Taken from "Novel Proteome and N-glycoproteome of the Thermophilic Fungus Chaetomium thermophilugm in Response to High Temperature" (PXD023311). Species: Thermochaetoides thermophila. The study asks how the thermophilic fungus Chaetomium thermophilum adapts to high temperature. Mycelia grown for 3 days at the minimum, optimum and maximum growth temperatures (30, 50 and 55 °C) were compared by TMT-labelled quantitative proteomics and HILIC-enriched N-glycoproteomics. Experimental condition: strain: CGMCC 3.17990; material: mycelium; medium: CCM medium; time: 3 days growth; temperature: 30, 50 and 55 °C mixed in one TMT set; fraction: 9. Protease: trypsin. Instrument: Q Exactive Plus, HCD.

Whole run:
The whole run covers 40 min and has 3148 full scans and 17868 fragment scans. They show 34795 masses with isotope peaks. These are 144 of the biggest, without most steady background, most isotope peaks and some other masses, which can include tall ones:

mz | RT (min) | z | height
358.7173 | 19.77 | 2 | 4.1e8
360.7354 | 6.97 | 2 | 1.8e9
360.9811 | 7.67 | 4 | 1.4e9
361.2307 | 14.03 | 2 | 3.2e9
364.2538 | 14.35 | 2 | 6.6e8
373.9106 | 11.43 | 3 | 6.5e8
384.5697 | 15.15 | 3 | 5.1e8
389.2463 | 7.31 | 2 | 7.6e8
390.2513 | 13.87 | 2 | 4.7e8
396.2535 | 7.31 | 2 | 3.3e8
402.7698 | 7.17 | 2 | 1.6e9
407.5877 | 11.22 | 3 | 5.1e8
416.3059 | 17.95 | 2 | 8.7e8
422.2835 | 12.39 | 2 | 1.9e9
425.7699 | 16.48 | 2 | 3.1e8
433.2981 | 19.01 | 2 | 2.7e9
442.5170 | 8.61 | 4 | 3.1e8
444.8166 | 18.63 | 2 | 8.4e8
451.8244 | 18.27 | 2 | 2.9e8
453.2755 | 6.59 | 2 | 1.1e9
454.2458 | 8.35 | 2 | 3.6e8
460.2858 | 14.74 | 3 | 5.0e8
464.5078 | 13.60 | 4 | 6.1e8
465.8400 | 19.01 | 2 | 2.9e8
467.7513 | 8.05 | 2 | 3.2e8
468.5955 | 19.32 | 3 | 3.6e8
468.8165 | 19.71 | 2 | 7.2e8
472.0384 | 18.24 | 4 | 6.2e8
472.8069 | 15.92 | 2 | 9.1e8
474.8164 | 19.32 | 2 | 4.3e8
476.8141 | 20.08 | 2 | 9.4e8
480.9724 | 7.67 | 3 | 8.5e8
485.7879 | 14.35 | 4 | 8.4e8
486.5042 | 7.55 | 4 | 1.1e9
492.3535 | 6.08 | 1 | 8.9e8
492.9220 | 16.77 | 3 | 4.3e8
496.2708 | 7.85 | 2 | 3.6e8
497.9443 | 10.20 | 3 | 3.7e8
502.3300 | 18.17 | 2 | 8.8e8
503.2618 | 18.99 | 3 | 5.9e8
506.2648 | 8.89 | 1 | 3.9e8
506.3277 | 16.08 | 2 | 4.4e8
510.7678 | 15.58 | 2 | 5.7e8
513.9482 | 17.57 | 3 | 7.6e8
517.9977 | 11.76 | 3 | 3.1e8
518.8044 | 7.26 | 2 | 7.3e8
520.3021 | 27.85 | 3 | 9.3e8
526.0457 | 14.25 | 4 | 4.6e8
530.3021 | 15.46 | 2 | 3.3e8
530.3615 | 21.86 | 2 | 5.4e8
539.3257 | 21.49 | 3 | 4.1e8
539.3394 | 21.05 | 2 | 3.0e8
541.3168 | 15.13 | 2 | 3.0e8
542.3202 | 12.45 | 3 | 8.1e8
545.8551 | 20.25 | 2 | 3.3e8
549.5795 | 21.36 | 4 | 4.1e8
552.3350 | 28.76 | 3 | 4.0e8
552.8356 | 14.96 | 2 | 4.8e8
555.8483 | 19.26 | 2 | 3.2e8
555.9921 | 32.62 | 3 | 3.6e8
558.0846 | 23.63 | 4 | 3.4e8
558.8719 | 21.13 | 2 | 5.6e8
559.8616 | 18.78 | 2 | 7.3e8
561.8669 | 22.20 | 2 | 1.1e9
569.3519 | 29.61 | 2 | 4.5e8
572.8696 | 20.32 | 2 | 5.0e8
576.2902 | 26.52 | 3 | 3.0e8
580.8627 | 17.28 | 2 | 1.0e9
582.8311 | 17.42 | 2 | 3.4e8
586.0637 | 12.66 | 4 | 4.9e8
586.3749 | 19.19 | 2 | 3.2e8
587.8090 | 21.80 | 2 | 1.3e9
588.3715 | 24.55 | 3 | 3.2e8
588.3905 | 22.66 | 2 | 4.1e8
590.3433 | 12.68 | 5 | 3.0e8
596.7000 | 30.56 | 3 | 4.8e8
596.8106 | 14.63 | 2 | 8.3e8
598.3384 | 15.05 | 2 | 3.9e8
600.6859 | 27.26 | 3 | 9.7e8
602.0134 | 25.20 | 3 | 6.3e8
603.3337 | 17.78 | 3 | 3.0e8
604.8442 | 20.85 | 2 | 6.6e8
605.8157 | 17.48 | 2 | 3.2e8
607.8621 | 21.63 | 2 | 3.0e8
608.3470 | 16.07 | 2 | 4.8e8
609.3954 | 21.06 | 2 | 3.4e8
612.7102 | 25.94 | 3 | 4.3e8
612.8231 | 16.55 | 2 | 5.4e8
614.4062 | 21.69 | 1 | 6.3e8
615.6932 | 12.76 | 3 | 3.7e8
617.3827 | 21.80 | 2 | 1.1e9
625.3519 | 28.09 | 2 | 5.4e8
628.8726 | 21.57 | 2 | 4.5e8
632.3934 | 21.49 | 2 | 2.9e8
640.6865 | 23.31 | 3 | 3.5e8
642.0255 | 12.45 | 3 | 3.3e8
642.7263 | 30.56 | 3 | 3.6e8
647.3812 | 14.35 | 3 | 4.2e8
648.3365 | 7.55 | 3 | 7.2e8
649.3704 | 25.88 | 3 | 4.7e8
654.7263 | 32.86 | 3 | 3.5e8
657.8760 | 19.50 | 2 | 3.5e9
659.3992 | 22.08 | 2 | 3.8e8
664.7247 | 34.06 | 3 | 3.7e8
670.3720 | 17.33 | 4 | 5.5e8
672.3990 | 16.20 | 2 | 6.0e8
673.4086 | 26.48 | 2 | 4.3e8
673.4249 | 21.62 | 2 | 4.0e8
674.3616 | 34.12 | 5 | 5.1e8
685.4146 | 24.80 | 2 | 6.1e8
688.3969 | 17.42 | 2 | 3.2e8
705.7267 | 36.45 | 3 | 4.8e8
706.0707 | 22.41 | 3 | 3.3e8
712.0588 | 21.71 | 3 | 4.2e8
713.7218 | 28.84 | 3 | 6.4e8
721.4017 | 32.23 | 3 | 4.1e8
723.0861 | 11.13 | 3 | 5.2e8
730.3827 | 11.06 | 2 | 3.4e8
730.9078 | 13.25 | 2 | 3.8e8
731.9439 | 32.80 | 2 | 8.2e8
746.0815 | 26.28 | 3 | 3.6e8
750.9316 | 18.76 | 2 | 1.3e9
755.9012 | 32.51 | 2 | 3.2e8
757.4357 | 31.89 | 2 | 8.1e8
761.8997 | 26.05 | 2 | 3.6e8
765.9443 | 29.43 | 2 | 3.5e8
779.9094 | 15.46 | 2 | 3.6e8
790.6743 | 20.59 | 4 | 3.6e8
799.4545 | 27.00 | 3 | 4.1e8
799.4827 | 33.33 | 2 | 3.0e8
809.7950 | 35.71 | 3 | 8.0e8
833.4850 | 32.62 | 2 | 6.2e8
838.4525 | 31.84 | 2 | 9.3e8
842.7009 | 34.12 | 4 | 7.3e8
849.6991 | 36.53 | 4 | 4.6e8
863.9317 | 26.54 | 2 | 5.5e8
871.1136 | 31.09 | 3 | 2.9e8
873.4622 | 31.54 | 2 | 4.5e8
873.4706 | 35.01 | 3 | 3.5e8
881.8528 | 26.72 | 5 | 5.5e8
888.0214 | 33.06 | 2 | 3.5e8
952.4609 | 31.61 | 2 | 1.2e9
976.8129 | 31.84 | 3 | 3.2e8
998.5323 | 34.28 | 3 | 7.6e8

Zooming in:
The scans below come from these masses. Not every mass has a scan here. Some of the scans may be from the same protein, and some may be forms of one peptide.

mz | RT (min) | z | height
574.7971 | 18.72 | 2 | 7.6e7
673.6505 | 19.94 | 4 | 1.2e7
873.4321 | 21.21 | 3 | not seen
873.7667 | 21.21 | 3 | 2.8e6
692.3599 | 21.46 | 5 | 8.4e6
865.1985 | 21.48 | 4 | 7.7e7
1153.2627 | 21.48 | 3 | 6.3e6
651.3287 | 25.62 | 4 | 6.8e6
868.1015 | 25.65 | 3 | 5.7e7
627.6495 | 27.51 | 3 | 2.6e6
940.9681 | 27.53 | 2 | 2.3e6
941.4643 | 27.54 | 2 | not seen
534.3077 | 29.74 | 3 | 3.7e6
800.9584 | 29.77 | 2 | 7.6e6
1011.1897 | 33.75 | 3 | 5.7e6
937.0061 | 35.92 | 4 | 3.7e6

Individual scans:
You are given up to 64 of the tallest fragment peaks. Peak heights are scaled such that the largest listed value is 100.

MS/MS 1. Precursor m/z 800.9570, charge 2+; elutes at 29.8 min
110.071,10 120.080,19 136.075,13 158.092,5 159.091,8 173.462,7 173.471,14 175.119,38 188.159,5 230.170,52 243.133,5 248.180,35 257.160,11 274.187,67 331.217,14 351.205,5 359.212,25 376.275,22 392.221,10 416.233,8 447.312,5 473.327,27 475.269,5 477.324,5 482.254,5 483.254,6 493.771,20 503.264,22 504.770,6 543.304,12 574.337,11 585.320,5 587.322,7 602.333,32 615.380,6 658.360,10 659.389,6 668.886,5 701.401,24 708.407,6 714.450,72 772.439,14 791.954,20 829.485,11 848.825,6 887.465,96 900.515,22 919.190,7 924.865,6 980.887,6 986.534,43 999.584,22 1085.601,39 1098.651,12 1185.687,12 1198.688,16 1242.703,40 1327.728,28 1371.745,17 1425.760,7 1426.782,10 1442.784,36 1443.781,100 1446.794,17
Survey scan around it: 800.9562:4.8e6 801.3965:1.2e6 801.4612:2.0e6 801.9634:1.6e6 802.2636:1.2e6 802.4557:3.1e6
Peak labels: y1+ (175.119), y2+ (274.187), y5+ (615.380), y6+ (714.450), y8+ (900.515), y9+ (999.584), y10+ (1098.651), y11+ (1185.687), y12+ (1242.703), b1+ (359.212), b2+ (416.233), b3+ (503.264), b4+ (602.333), b5+ (701.401), b6+ (772.439), b7+ (887.465), b8+ (986.534), b9+ (1085.601), b10+ (1198.688), b11+ (1327.728), y1-NH3+ (158.092), y2-NH3+ (257.160), a1+ (331.217), a3+ (475.269), a4+ (574.337), parent-H2O++ (791.954), internal LE (243.133), whole tag (230.170)
Candidate: (+229.16)-EGSVVADVVLEVR 99%
From: Putative pyridoxal phosphate binding protein (CTHT_0003130, G0RZJ0, Chaetomium thermophilum)

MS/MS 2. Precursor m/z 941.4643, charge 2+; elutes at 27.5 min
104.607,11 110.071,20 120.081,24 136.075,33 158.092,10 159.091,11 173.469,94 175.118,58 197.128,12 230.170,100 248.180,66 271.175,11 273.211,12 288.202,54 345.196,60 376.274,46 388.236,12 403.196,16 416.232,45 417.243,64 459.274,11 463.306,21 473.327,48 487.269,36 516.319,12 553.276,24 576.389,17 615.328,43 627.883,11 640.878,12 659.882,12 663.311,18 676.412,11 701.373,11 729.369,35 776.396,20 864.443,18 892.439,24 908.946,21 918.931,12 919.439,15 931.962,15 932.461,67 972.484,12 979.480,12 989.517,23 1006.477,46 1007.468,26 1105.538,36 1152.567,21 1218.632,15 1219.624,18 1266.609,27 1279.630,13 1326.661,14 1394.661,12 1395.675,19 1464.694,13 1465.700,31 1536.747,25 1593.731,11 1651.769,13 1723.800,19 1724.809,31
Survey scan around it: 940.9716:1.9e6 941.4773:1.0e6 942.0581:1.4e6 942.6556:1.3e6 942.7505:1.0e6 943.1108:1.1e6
Peak labels: y1+ (175.118), y2+ (288.202), y3+ (417.243), y5+ (663.311), y6+ (776.396), y9+ (1152.567), y10+ (1266.609), y11+ (1394.661), y12+ (1465.700), y13+ (1536.747), b1+ (345.196), b2+ (416.232), b3+ (487.269), b4+ (615.328), b5+ (729.369), b6+ (892.439), b7+ (1006.477), b8+ (1105.538), b9+ (1218.632), b11+ (1464.694), b12+ (1593.731), y1-NH3+ (158.092), y2-NH3+ (271.175), y8-NH3+ (972.484), a2+ (388.236), a3+ (459.274), a5+ (701.373), a6+ (864.443), parent-H2O++ (931.962), parent-NH3++ (932.461), Imm-Y (136.075), whole tag (230.170), y11+ 13C (1395.675)
Candidate: (+229.16)-DAAQNYNVLMDEIR isolated at M+1 90%
From: Parallel beta-helix repeat-containing protein (CTHT_0045440, G0S9D4, Chaetomium thermophilum)

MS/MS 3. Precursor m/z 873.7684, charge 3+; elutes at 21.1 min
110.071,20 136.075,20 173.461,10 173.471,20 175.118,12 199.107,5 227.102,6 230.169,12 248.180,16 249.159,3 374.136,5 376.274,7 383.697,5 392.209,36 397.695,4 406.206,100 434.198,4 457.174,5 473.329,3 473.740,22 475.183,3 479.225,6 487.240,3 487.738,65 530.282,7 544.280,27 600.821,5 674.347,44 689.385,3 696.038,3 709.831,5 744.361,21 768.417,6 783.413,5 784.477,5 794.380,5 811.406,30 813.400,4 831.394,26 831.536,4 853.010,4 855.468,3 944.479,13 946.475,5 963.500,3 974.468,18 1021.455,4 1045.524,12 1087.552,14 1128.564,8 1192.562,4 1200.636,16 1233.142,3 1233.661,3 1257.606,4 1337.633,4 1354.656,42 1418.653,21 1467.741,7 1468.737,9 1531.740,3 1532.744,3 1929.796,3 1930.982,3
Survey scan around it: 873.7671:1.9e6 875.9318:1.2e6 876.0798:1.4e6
Peak labels: y1+ (175.118), y4+ (434.198), y7+ (744.361), y8+ (831.394), y9+ (944.479), y10+ (1045.524), y11+ (1192.562), y13+ (1418.653), y13++ (709.831), y14+ (1531.740), b4+ (674.347), b5+ (811.406), b5++ (406.206), b6+ (974.468), b6++ (487.738), b7+ (1087.552), b7++ (544.280), b8+ (1200.636), b8++ (600.821), y11-CH4SO+ (1128.564), y12-CH4SO+ (1257.606), y13-CH4SO+ (1354.656), y14-CH4SO+ (1467.741), b5-NH3+ (794.380), b5-NH3++ (397.695), b6-NH3++ (479.225), a5+ (783.413), a6+ (946.475), internal PE-CO (199.107), internal PE (227.102), internal PEM(+15.99) (374.136), internal PEM(+15.99)T (475.183), Imm-H (110.071), Imm-Y (136.075), whole tag (230.169), y14-CH4SO+ 13C (1468.737), y14+ 13C (1532.744)
Candidate: (+229.16)-VC(+57.02)ANHYILPEM(+15.99)TLSPNVGSDR isolated at M+1 99%
From: Ran-specific GTPase-activating protein 1-like protein (CTHT_0026550, G0S6K6, Chaetomium thermophilum)

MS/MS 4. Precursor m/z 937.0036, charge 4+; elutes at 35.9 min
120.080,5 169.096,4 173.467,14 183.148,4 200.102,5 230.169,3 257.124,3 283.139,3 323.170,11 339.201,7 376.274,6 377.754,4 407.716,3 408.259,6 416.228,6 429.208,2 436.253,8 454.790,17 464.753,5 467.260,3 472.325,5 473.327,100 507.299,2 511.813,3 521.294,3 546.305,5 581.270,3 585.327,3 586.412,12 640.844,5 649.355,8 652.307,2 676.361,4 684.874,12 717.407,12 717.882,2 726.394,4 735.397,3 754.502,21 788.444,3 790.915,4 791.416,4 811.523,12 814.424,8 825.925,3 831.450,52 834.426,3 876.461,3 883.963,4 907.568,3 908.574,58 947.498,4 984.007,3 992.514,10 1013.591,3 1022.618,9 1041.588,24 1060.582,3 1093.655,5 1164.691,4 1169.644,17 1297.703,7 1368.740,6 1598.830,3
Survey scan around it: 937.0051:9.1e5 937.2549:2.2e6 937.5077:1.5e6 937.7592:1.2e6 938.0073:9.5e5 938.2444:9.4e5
Peak labels: none made
Candidate: none found

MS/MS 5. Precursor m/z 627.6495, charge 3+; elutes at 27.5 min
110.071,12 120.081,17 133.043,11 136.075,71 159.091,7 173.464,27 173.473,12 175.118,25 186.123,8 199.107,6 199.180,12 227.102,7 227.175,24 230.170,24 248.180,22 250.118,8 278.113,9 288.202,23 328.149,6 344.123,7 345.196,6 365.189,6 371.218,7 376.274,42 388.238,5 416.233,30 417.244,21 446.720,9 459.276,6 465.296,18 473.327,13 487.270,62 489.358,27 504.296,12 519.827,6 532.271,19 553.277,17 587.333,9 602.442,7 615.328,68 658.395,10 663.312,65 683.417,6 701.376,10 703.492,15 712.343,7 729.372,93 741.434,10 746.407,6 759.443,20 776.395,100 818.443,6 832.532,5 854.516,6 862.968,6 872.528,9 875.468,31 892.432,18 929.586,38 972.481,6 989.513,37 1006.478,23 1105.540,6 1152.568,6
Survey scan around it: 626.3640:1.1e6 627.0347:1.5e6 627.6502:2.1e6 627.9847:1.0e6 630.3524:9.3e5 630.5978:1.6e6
Peak labels: y1+ (175.118), y2+ (288.202), y3+ (417.244), y4+ (532.271), y5+ (663.312), y6+ (776.395), y7+ (875.468), y8+ (989.513), y9+ (1152.568), b1+ (345.196), b2+ (416.233), b3+ (487.270), b4+ (615.328), b5+ (729.372), b6+ (892.432), b7+ (1006.478), b8+ (1105.540), y8-NH3+ (972.481), b5-NH3+ (712.343), a2+ (388.238), a3+ (459.276), a4+ (587.333), a5+ (701.376), internal NY-CO (250.118), internal NY (278.113), Imm-Y (136.075), whole tag (230.170)
Candidate: (+229.16)-DAAQNYNVLMDEIR 99%
From: Parallel beta-helix repeat-containing protein (CTHT_0045440, G0S9D4, Chaetomium thermophilum)

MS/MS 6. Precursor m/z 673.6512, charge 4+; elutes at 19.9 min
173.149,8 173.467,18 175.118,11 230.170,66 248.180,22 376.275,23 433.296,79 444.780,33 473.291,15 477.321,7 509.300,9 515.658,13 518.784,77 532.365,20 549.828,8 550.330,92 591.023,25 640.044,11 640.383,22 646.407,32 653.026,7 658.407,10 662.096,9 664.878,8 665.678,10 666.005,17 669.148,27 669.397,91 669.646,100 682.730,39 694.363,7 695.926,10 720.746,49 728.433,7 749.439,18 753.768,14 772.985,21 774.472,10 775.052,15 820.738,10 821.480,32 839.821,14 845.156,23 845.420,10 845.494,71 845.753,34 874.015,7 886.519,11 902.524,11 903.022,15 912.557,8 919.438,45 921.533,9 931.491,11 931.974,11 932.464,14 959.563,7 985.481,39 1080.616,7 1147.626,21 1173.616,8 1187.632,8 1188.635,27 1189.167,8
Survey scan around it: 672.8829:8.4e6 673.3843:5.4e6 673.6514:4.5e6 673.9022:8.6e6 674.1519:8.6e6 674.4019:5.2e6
Peak labels: y1+ (376.275), y2+ (433.296), y3+ (532.365), y4+ (646.407), y5+ (774.472), y6+ (921.533), y8+ (1147.626), y11++ (902.524), b4++ (444.780), b7++ (772.985), b7+++ (515.658), b9+++ (591.023), b10++ (959.563), b10+++ (640.044), b11+++ (682.730), b12++ (1080.616), b12+++ (720.746), b13+++ (753.768), parent-H2O++++ (669.148), parent-NH3++++ (669.397), whole tag (230.170), b10+++ 13C (640.383), parent-NH3++++ 13C (669.646), y11++ 13C (903.022)
Candidate: (+229.16)-SK(+229.16)VDE(+57.02)LK(+229.16)PEFQNVGK(+229.16) 35%; alternatively (+229.16)-SK(+229.16)VD(+57.02)ELK(+229.16)PEFQNVGK(+229.16) 30%
From: Putative guanine nucleotide-binding protein (CTHT_0047160, G0S9U0, Chaetomium thermophilum), if the peptide is right

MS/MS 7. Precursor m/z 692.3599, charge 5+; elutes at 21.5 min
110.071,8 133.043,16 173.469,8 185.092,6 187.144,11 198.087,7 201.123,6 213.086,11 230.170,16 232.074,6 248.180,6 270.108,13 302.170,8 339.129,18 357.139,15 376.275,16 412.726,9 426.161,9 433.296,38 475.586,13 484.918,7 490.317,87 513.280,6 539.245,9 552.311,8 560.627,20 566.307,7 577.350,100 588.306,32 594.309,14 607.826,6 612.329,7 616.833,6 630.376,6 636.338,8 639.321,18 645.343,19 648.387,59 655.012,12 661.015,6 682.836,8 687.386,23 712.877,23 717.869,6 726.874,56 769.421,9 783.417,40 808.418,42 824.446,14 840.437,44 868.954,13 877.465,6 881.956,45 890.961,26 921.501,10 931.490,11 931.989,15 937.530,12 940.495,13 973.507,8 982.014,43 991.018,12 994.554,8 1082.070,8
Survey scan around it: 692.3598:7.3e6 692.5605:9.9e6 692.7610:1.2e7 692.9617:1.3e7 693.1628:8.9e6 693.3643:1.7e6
Peak labels: y1+ (376.275), y2+ (433.296), y3+ (490.317), y4+ (577.350), y5+ (648.387), y6+ (808.418), y7+ (921.501), y11++ (639.321), y12++ (682.836), b4+ (687.386), b5+ (824.446), b5++ (412.726), b6+ (937.530), b7+ (994.554), b8++ (566.307), b9++ (616.833), b10++ (645.343), b11++ (726.874), b11+++ (484.918), b12++ (783.417), b13++ (840.437), b13+++ (560.627), b14++ (890.961), b14+++ (594.309), b15++ (940.495), b16++ (991.018), b16+++ (661.015), y5-H2O+ (630.376), b9-H2O++ (607.826), b10-H2O++ (636.338), b11-H2O++ (717.869), b14-H2O++ (881.956), b15-H2O++ (931.490), b15-NH3++ (931.989), b16-H2O++ (982.014), b18-H2O++ (1082.070), internal SP (185.092), internal TV (201.123), internal PD (213.086), internal C(+57.02)A (232.074), internal PDG (270.108), internal TVT (302.170), internal SPDG (357.139), Imm-H (110.071), Imm-C(cam) (133.043), whole tag (230.170)
Candidate: (+229.16)-LQTDHIGHTGYINTVTISPDGSLC(+57.02)ASGGK(+229.16) 99%
From: Putative guanine nucleotide-binding protein (CTHT_0047160, G0S9U0, Chaetomium thermophilum)

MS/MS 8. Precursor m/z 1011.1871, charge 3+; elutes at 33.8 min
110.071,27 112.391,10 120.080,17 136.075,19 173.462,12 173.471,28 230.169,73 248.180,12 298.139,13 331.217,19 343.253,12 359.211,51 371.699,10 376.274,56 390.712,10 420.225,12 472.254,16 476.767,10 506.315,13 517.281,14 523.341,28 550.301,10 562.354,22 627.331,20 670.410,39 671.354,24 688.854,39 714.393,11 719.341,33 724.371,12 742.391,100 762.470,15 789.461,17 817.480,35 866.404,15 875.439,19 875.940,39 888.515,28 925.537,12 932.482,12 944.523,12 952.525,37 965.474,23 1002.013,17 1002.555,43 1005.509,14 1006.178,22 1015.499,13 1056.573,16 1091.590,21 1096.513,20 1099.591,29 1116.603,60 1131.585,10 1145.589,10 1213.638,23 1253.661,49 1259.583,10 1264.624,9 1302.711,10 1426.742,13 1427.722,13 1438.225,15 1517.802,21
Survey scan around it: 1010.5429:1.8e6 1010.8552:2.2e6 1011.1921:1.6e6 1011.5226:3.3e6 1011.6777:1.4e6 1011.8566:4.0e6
Peak labels: y1+ (376.274), y2+ (523.341), y3+ (670.410), y4+ (817.480), y5+ (888.515), y6+ (1002.555), y7+ (1116.603), y8+ (1253.661), y8++ (627.331), y17++ (1145.589), b1+ (359.211), b4+ (671.354), b5+ (742.391), b7+ (952.525), b8+ (1099.591), b9+ (1213.638), b16++ (1015.499), y2-NH3+ (506.315), a1+ (331.217), a5+ (714.393), parent-NH3+++ (1005.509), internal PLFN (472.254), Imm-H (110.071), Imm-F (120.080), Imm-Y (136.075), whole tag (230.169)
Candidate: (+229.16)-EPSQAPLFNYASMIHNNAFFFK(+229.16) 99%
From: Putative 37S ribosomal protein (CTHT_0066870, G0SGM5, Chaetomium thermophilum)

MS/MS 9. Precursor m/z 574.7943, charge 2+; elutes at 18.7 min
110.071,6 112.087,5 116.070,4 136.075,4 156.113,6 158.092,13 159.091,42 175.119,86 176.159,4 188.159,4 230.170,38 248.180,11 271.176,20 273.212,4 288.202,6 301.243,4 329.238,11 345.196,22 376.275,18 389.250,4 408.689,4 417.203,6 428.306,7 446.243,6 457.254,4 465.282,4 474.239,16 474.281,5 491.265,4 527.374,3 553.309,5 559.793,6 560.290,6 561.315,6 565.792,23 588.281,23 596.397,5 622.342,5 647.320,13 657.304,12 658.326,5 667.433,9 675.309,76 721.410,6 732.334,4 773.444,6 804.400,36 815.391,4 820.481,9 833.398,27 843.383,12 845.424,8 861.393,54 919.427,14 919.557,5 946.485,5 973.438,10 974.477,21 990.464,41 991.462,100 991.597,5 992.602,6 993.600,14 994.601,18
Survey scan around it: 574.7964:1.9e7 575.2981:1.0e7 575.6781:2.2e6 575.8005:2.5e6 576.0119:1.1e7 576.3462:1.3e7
Peak labels: y1+ (175.119), y2+ (288.202), y3+ (474.281), y4+ (561.315), y6+ (804.400), b1+ (345.196), b2+ (474.239), b3+ (588.281), b4+ (675.309), b5+ (861.393), b6+ (974.477), y1-NH3+ (158.092), y2-NH3+ (271.176), y3-NH3+ (457.254), y5-NH3+ (658.326), b4-H2O+ (657.304), b5-H2O+ (843.383), a2+ (446.243), a3+ (560.290), a4+ (647.320), a5+ (833.398), a6+ (946.485), parent-H2O++ (565.792), Imm-R-NH3 (112.087), Imm-W (159.091), whole tag (230.170)
Candidate: (+229.16)-DENSWLR 90%
From: Putative pyridoxal phosphate binding protein (CTHT_0003130, G0RZJ0, Chaetomium thermophilum)

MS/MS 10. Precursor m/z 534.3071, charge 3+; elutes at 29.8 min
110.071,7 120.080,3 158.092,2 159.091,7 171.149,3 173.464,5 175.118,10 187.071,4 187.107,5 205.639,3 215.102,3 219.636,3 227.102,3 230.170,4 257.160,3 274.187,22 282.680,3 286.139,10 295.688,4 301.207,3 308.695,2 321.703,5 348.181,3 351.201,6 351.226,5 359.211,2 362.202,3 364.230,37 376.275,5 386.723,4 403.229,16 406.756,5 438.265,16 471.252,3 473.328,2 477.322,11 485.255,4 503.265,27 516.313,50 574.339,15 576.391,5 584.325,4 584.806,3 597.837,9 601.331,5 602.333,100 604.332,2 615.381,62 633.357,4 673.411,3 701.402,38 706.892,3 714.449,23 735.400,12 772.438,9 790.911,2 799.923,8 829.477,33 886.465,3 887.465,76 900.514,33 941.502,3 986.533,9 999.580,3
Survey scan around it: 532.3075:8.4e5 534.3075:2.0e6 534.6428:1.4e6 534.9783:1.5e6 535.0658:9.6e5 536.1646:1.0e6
The same neutral mass as scan 1, in a different charge state and at about the same time. Recurring here: that scan's b7+, b8+, y1+, y2+, y5+, y6+, y8+ and y9+.
Peak labels: y1+ (175.118), y2+ (274.187), y3+ (403.229), y4+ (516.313), y5+ (615.381), y6+ (714.449), y7+ (829.477), y8+ (900.514), y9+ (999.580), b1+ (359.211), b3+ (503.265), b4+ (602.333), b5+ (701.402), b6+ (772.438), b7+ (887.465), b8+ (986.533), y1-NH3+ (158.092), y2-NH3+ (257.160), b3-H2O+ (485.255), b4-H2O+ (584.325), a4+ (574.339), a5+ (673.411), internal AD (187.071), internal SV (187.107), internal DV (215.102), internal VAD (286.139), whole tag (230.170)
Candidate: (+229.16)-EGSVVADVVLEVR 99%
From: Putative pyridoxal phosphate binding protein (CTHT_0003130, G0RZJ0, Chaetomium thermophilum)

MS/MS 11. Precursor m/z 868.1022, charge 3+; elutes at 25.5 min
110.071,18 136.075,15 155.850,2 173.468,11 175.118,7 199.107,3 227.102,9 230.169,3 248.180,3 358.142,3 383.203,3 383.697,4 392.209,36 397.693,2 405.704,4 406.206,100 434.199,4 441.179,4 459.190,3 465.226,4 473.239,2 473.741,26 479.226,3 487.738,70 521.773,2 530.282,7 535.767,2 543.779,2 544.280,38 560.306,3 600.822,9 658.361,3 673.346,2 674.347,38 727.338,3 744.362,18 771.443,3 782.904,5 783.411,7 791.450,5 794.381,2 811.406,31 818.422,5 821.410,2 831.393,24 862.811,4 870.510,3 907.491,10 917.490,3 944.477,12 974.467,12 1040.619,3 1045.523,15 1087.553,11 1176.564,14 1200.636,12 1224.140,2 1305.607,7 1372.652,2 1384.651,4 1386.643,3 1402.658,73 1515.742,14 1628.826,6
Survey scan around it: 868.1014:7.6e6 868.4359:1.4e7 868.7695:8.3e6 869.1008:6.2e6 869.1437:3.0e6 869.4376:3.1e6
Peak labels: y1+ (175.118), y4+ (434.199), y7+ (744.362), y8+ (831.393), y9+ (944.477), y10+ (1045.523), y11+ (1176.564), y12+ (1305.607), y13+ (1402.658), y14+ (1515.742), y15+ (1628.826), b3+ (560.306), b4+ (674.347), b5+ (811.406), b5++ (406.206), b6+ (974.467), b6++ (487.738), b7+ (1087.553), b7++ (544.280), b8+ (1200.636), b8++ (600.822), y7-NH3+ (727.338), y13-H2O+ (1384.651), b5-NH3+ (794.381), b5-NH3++ (397.693), b6-NH3++ (479.226), b7-NH3++ (535.767), a5+ (783.411), internal PE-CO (199.107), internal PE (227.102), internal PEM (358.142), internal PEMT (459.190), Imm-H (110.071), Imm-Y (136.075), whole tag (230.169)
Candidate: (+229.16)-VC(+57.02)ANHYILPEMTLSPNVGSDR 99%
From: Ran-specific GTPase-activating protein 1-like protein (CTHT_0026550, G0S6K6, Chaetomium thermophilum)

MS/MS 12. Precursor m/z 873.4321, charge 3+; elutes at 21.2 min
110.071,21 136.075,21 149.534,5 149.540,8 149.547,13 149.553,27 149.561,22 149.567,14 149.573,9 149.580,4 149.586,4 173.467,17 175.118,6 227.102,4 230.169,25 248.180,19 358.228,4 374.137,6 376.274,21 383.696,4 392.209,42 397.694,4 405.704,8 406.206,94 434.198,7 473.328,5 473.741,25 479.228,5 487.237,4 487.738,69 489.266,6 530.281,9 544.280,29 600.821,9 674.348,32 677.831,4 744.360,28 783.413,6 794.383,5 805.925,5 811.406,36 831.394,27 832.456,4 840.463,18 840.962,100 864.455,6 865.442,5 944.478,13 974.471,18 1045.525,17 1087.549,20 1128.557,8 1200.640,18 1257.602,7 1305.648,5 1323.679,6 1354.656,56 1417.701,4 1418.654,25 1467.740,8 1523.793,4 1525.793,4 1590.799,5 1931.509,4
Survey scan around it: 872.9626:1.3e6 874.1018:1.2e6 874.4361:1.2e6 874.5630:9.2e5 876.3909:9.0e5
Compared with scan 11, this peptide measures about 15.99 Da heavier. Shared peaks include scan 11's b8+, b8++, y1+, y4+, y7+, y8+, y9+ and y10+. Shifted by that mass: that scan's y13+ to 1418.654.
Peak labels: y1+ (175.118), y4+ (434.198), y7+ (744.360), y8+ (831.394), y9+ (944.478), y10+ (1045.525), y13+ (1418.654), b2+ (489.266), b4+ (674.348), b5+ (811.406), b5++ (406.206), b6+ (974.471), b6++ (487.738), b7+ (1087.549), b7++ (544.280), b8+ (1200.640), b8++ (600.821), y11-CH4SO+ (1128.557), y12-CH4SO+ (1257.602), y13-CH4SO+ (1354.656), y14-CH4SO+ (1467.740), b5-NH3+ (794.383), b5-NH3++ (397.694), b6-NH3++ (479.228), a5+ (783.413), internal PE (227.102), internal PEM(+15.99) (374.137), Imm-H (110.071), Imm-Y (136.075), whole tag (230.169)
Candidate: (+229.16)-VC(+57.02)ANHYILPEM(+15.99)TLSPNVGSDR 99%
From: Ran-specific GTPase-activating protein 1-like protein (CTHT_0026550, G0S6K6, Chaetomium thermophilum)

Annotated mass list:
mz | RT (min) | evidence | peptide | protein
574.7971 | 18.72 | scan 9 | (+229.16)-DENSWLR | Putative pyridoxal phosphate binding protein (G0RZJ0)
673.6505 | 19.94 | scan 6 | (+229.16)-SK(+229.16)VDE(+57.02)LK(+229.16)PEFQNVGK(+229.16) (only a guess) | Putative guanine nucleotide-binding protein (G0S9U0), if the peptide is right
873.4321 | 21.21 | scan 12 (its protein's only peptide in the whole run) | (+229.16)-VC(+57.02)ANHYILPEM(+15.99)TLSPNVGSDR | Ran-specific GTPase-activating protein 1-like protein (G0S6K6) (rests on one peptide)
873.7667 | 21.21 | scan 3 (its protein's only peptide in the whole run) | (+229.16)-VC(+57.02)ANHYILPEM(+15.99)TLSPNVGSDR isolated at M+1 | Ran-specific GTPase-activating protein 1-like protein (G0S6K6) (rests on one peptide)
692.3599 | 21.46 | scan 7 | (+229.16)-LQTDHIGHTGYINTVTISPDGSLC(+57.02)ASGGK(+229.16) | Putative guanine nucleotide-binding protein (G0S9U0)
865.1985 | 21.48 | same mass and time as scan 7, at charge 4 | (+229.16)-LQTDHIGHTGYINTVTISPDGSLC(+57.02)ASGGK(+229.16) | Putative guanine nucleotide-binding protein (G0S9U0)
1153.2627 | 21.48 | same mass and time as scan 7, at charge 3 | (+229.16)-LQTDHIGHTGYINTVTISPDGSLC(+57.02)ASGGK(+229.16) | Putative guanine nucleotide-binding protein (G0S9U0)
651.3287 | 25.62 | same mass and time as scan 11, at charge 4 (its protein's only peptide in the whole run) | (+229.16)-VC(+57.02)ANHYILPEMTLSPNVGSDR | Ran-specific GTPase-activating protein 1-like protein (G0S6K6) (rests on one peptide)
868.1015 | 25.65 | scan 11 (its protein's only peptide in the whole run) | (+229.16)-VC(+57.02)ANHYILPEMTLSPNVGSDR | Ran-specific GTPase-activating protein 1-like protein (G0S6K6) (rests on one peptide)
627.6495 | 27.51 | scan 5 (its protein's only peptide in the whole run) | (+229.16)-DAAQNYNVLMDEIR | Parallel beta-helix repeat-containing protein (G0S9D4) (rests on one peptide)
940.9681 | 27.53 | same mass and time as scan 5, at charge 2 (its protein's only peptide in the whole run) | (+229.16)-DAAQNYNVLMDEIR | Parallel beta-helix repeat-containing protein (G0S9D4) (rests on one peptide)
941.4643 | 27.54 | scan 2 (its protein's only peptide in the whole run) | (+229.16)-DAAQNYNVLMDEIR isolated at M+1 | Parallel beta-helix repeat-containing protein (G0S9D4) (rests on one peptide)
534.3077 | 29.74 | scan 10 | (+229.16)-EGSVVADVVLEVR | Putative pyridoxal phosphate binding protein (G0RZJ0)
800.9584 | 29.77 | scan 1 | (+229.16)-EGSVVADVVLEVR | Putative pyridoxal phosphate binding protein (G0RZJ0)
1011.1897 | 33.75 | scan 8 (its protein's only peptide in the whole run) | (+229.16)-EPSQAPLFNYASMIHNNAFFFK(+229.16) | Putative 37S ribosomal protein (G0SGM5) (rests on one peptide)
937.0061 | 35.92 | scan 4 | unassigned | -

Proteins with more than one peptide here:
- Scans 1, 9 and 10: 2 peptides of Putative pyridoxal phosphate binding protein (CTHT_0003130, G0RZJ0, Chaetomium thermophilum). These scans cover residues 305-317 and 327-333 of its 420 residues.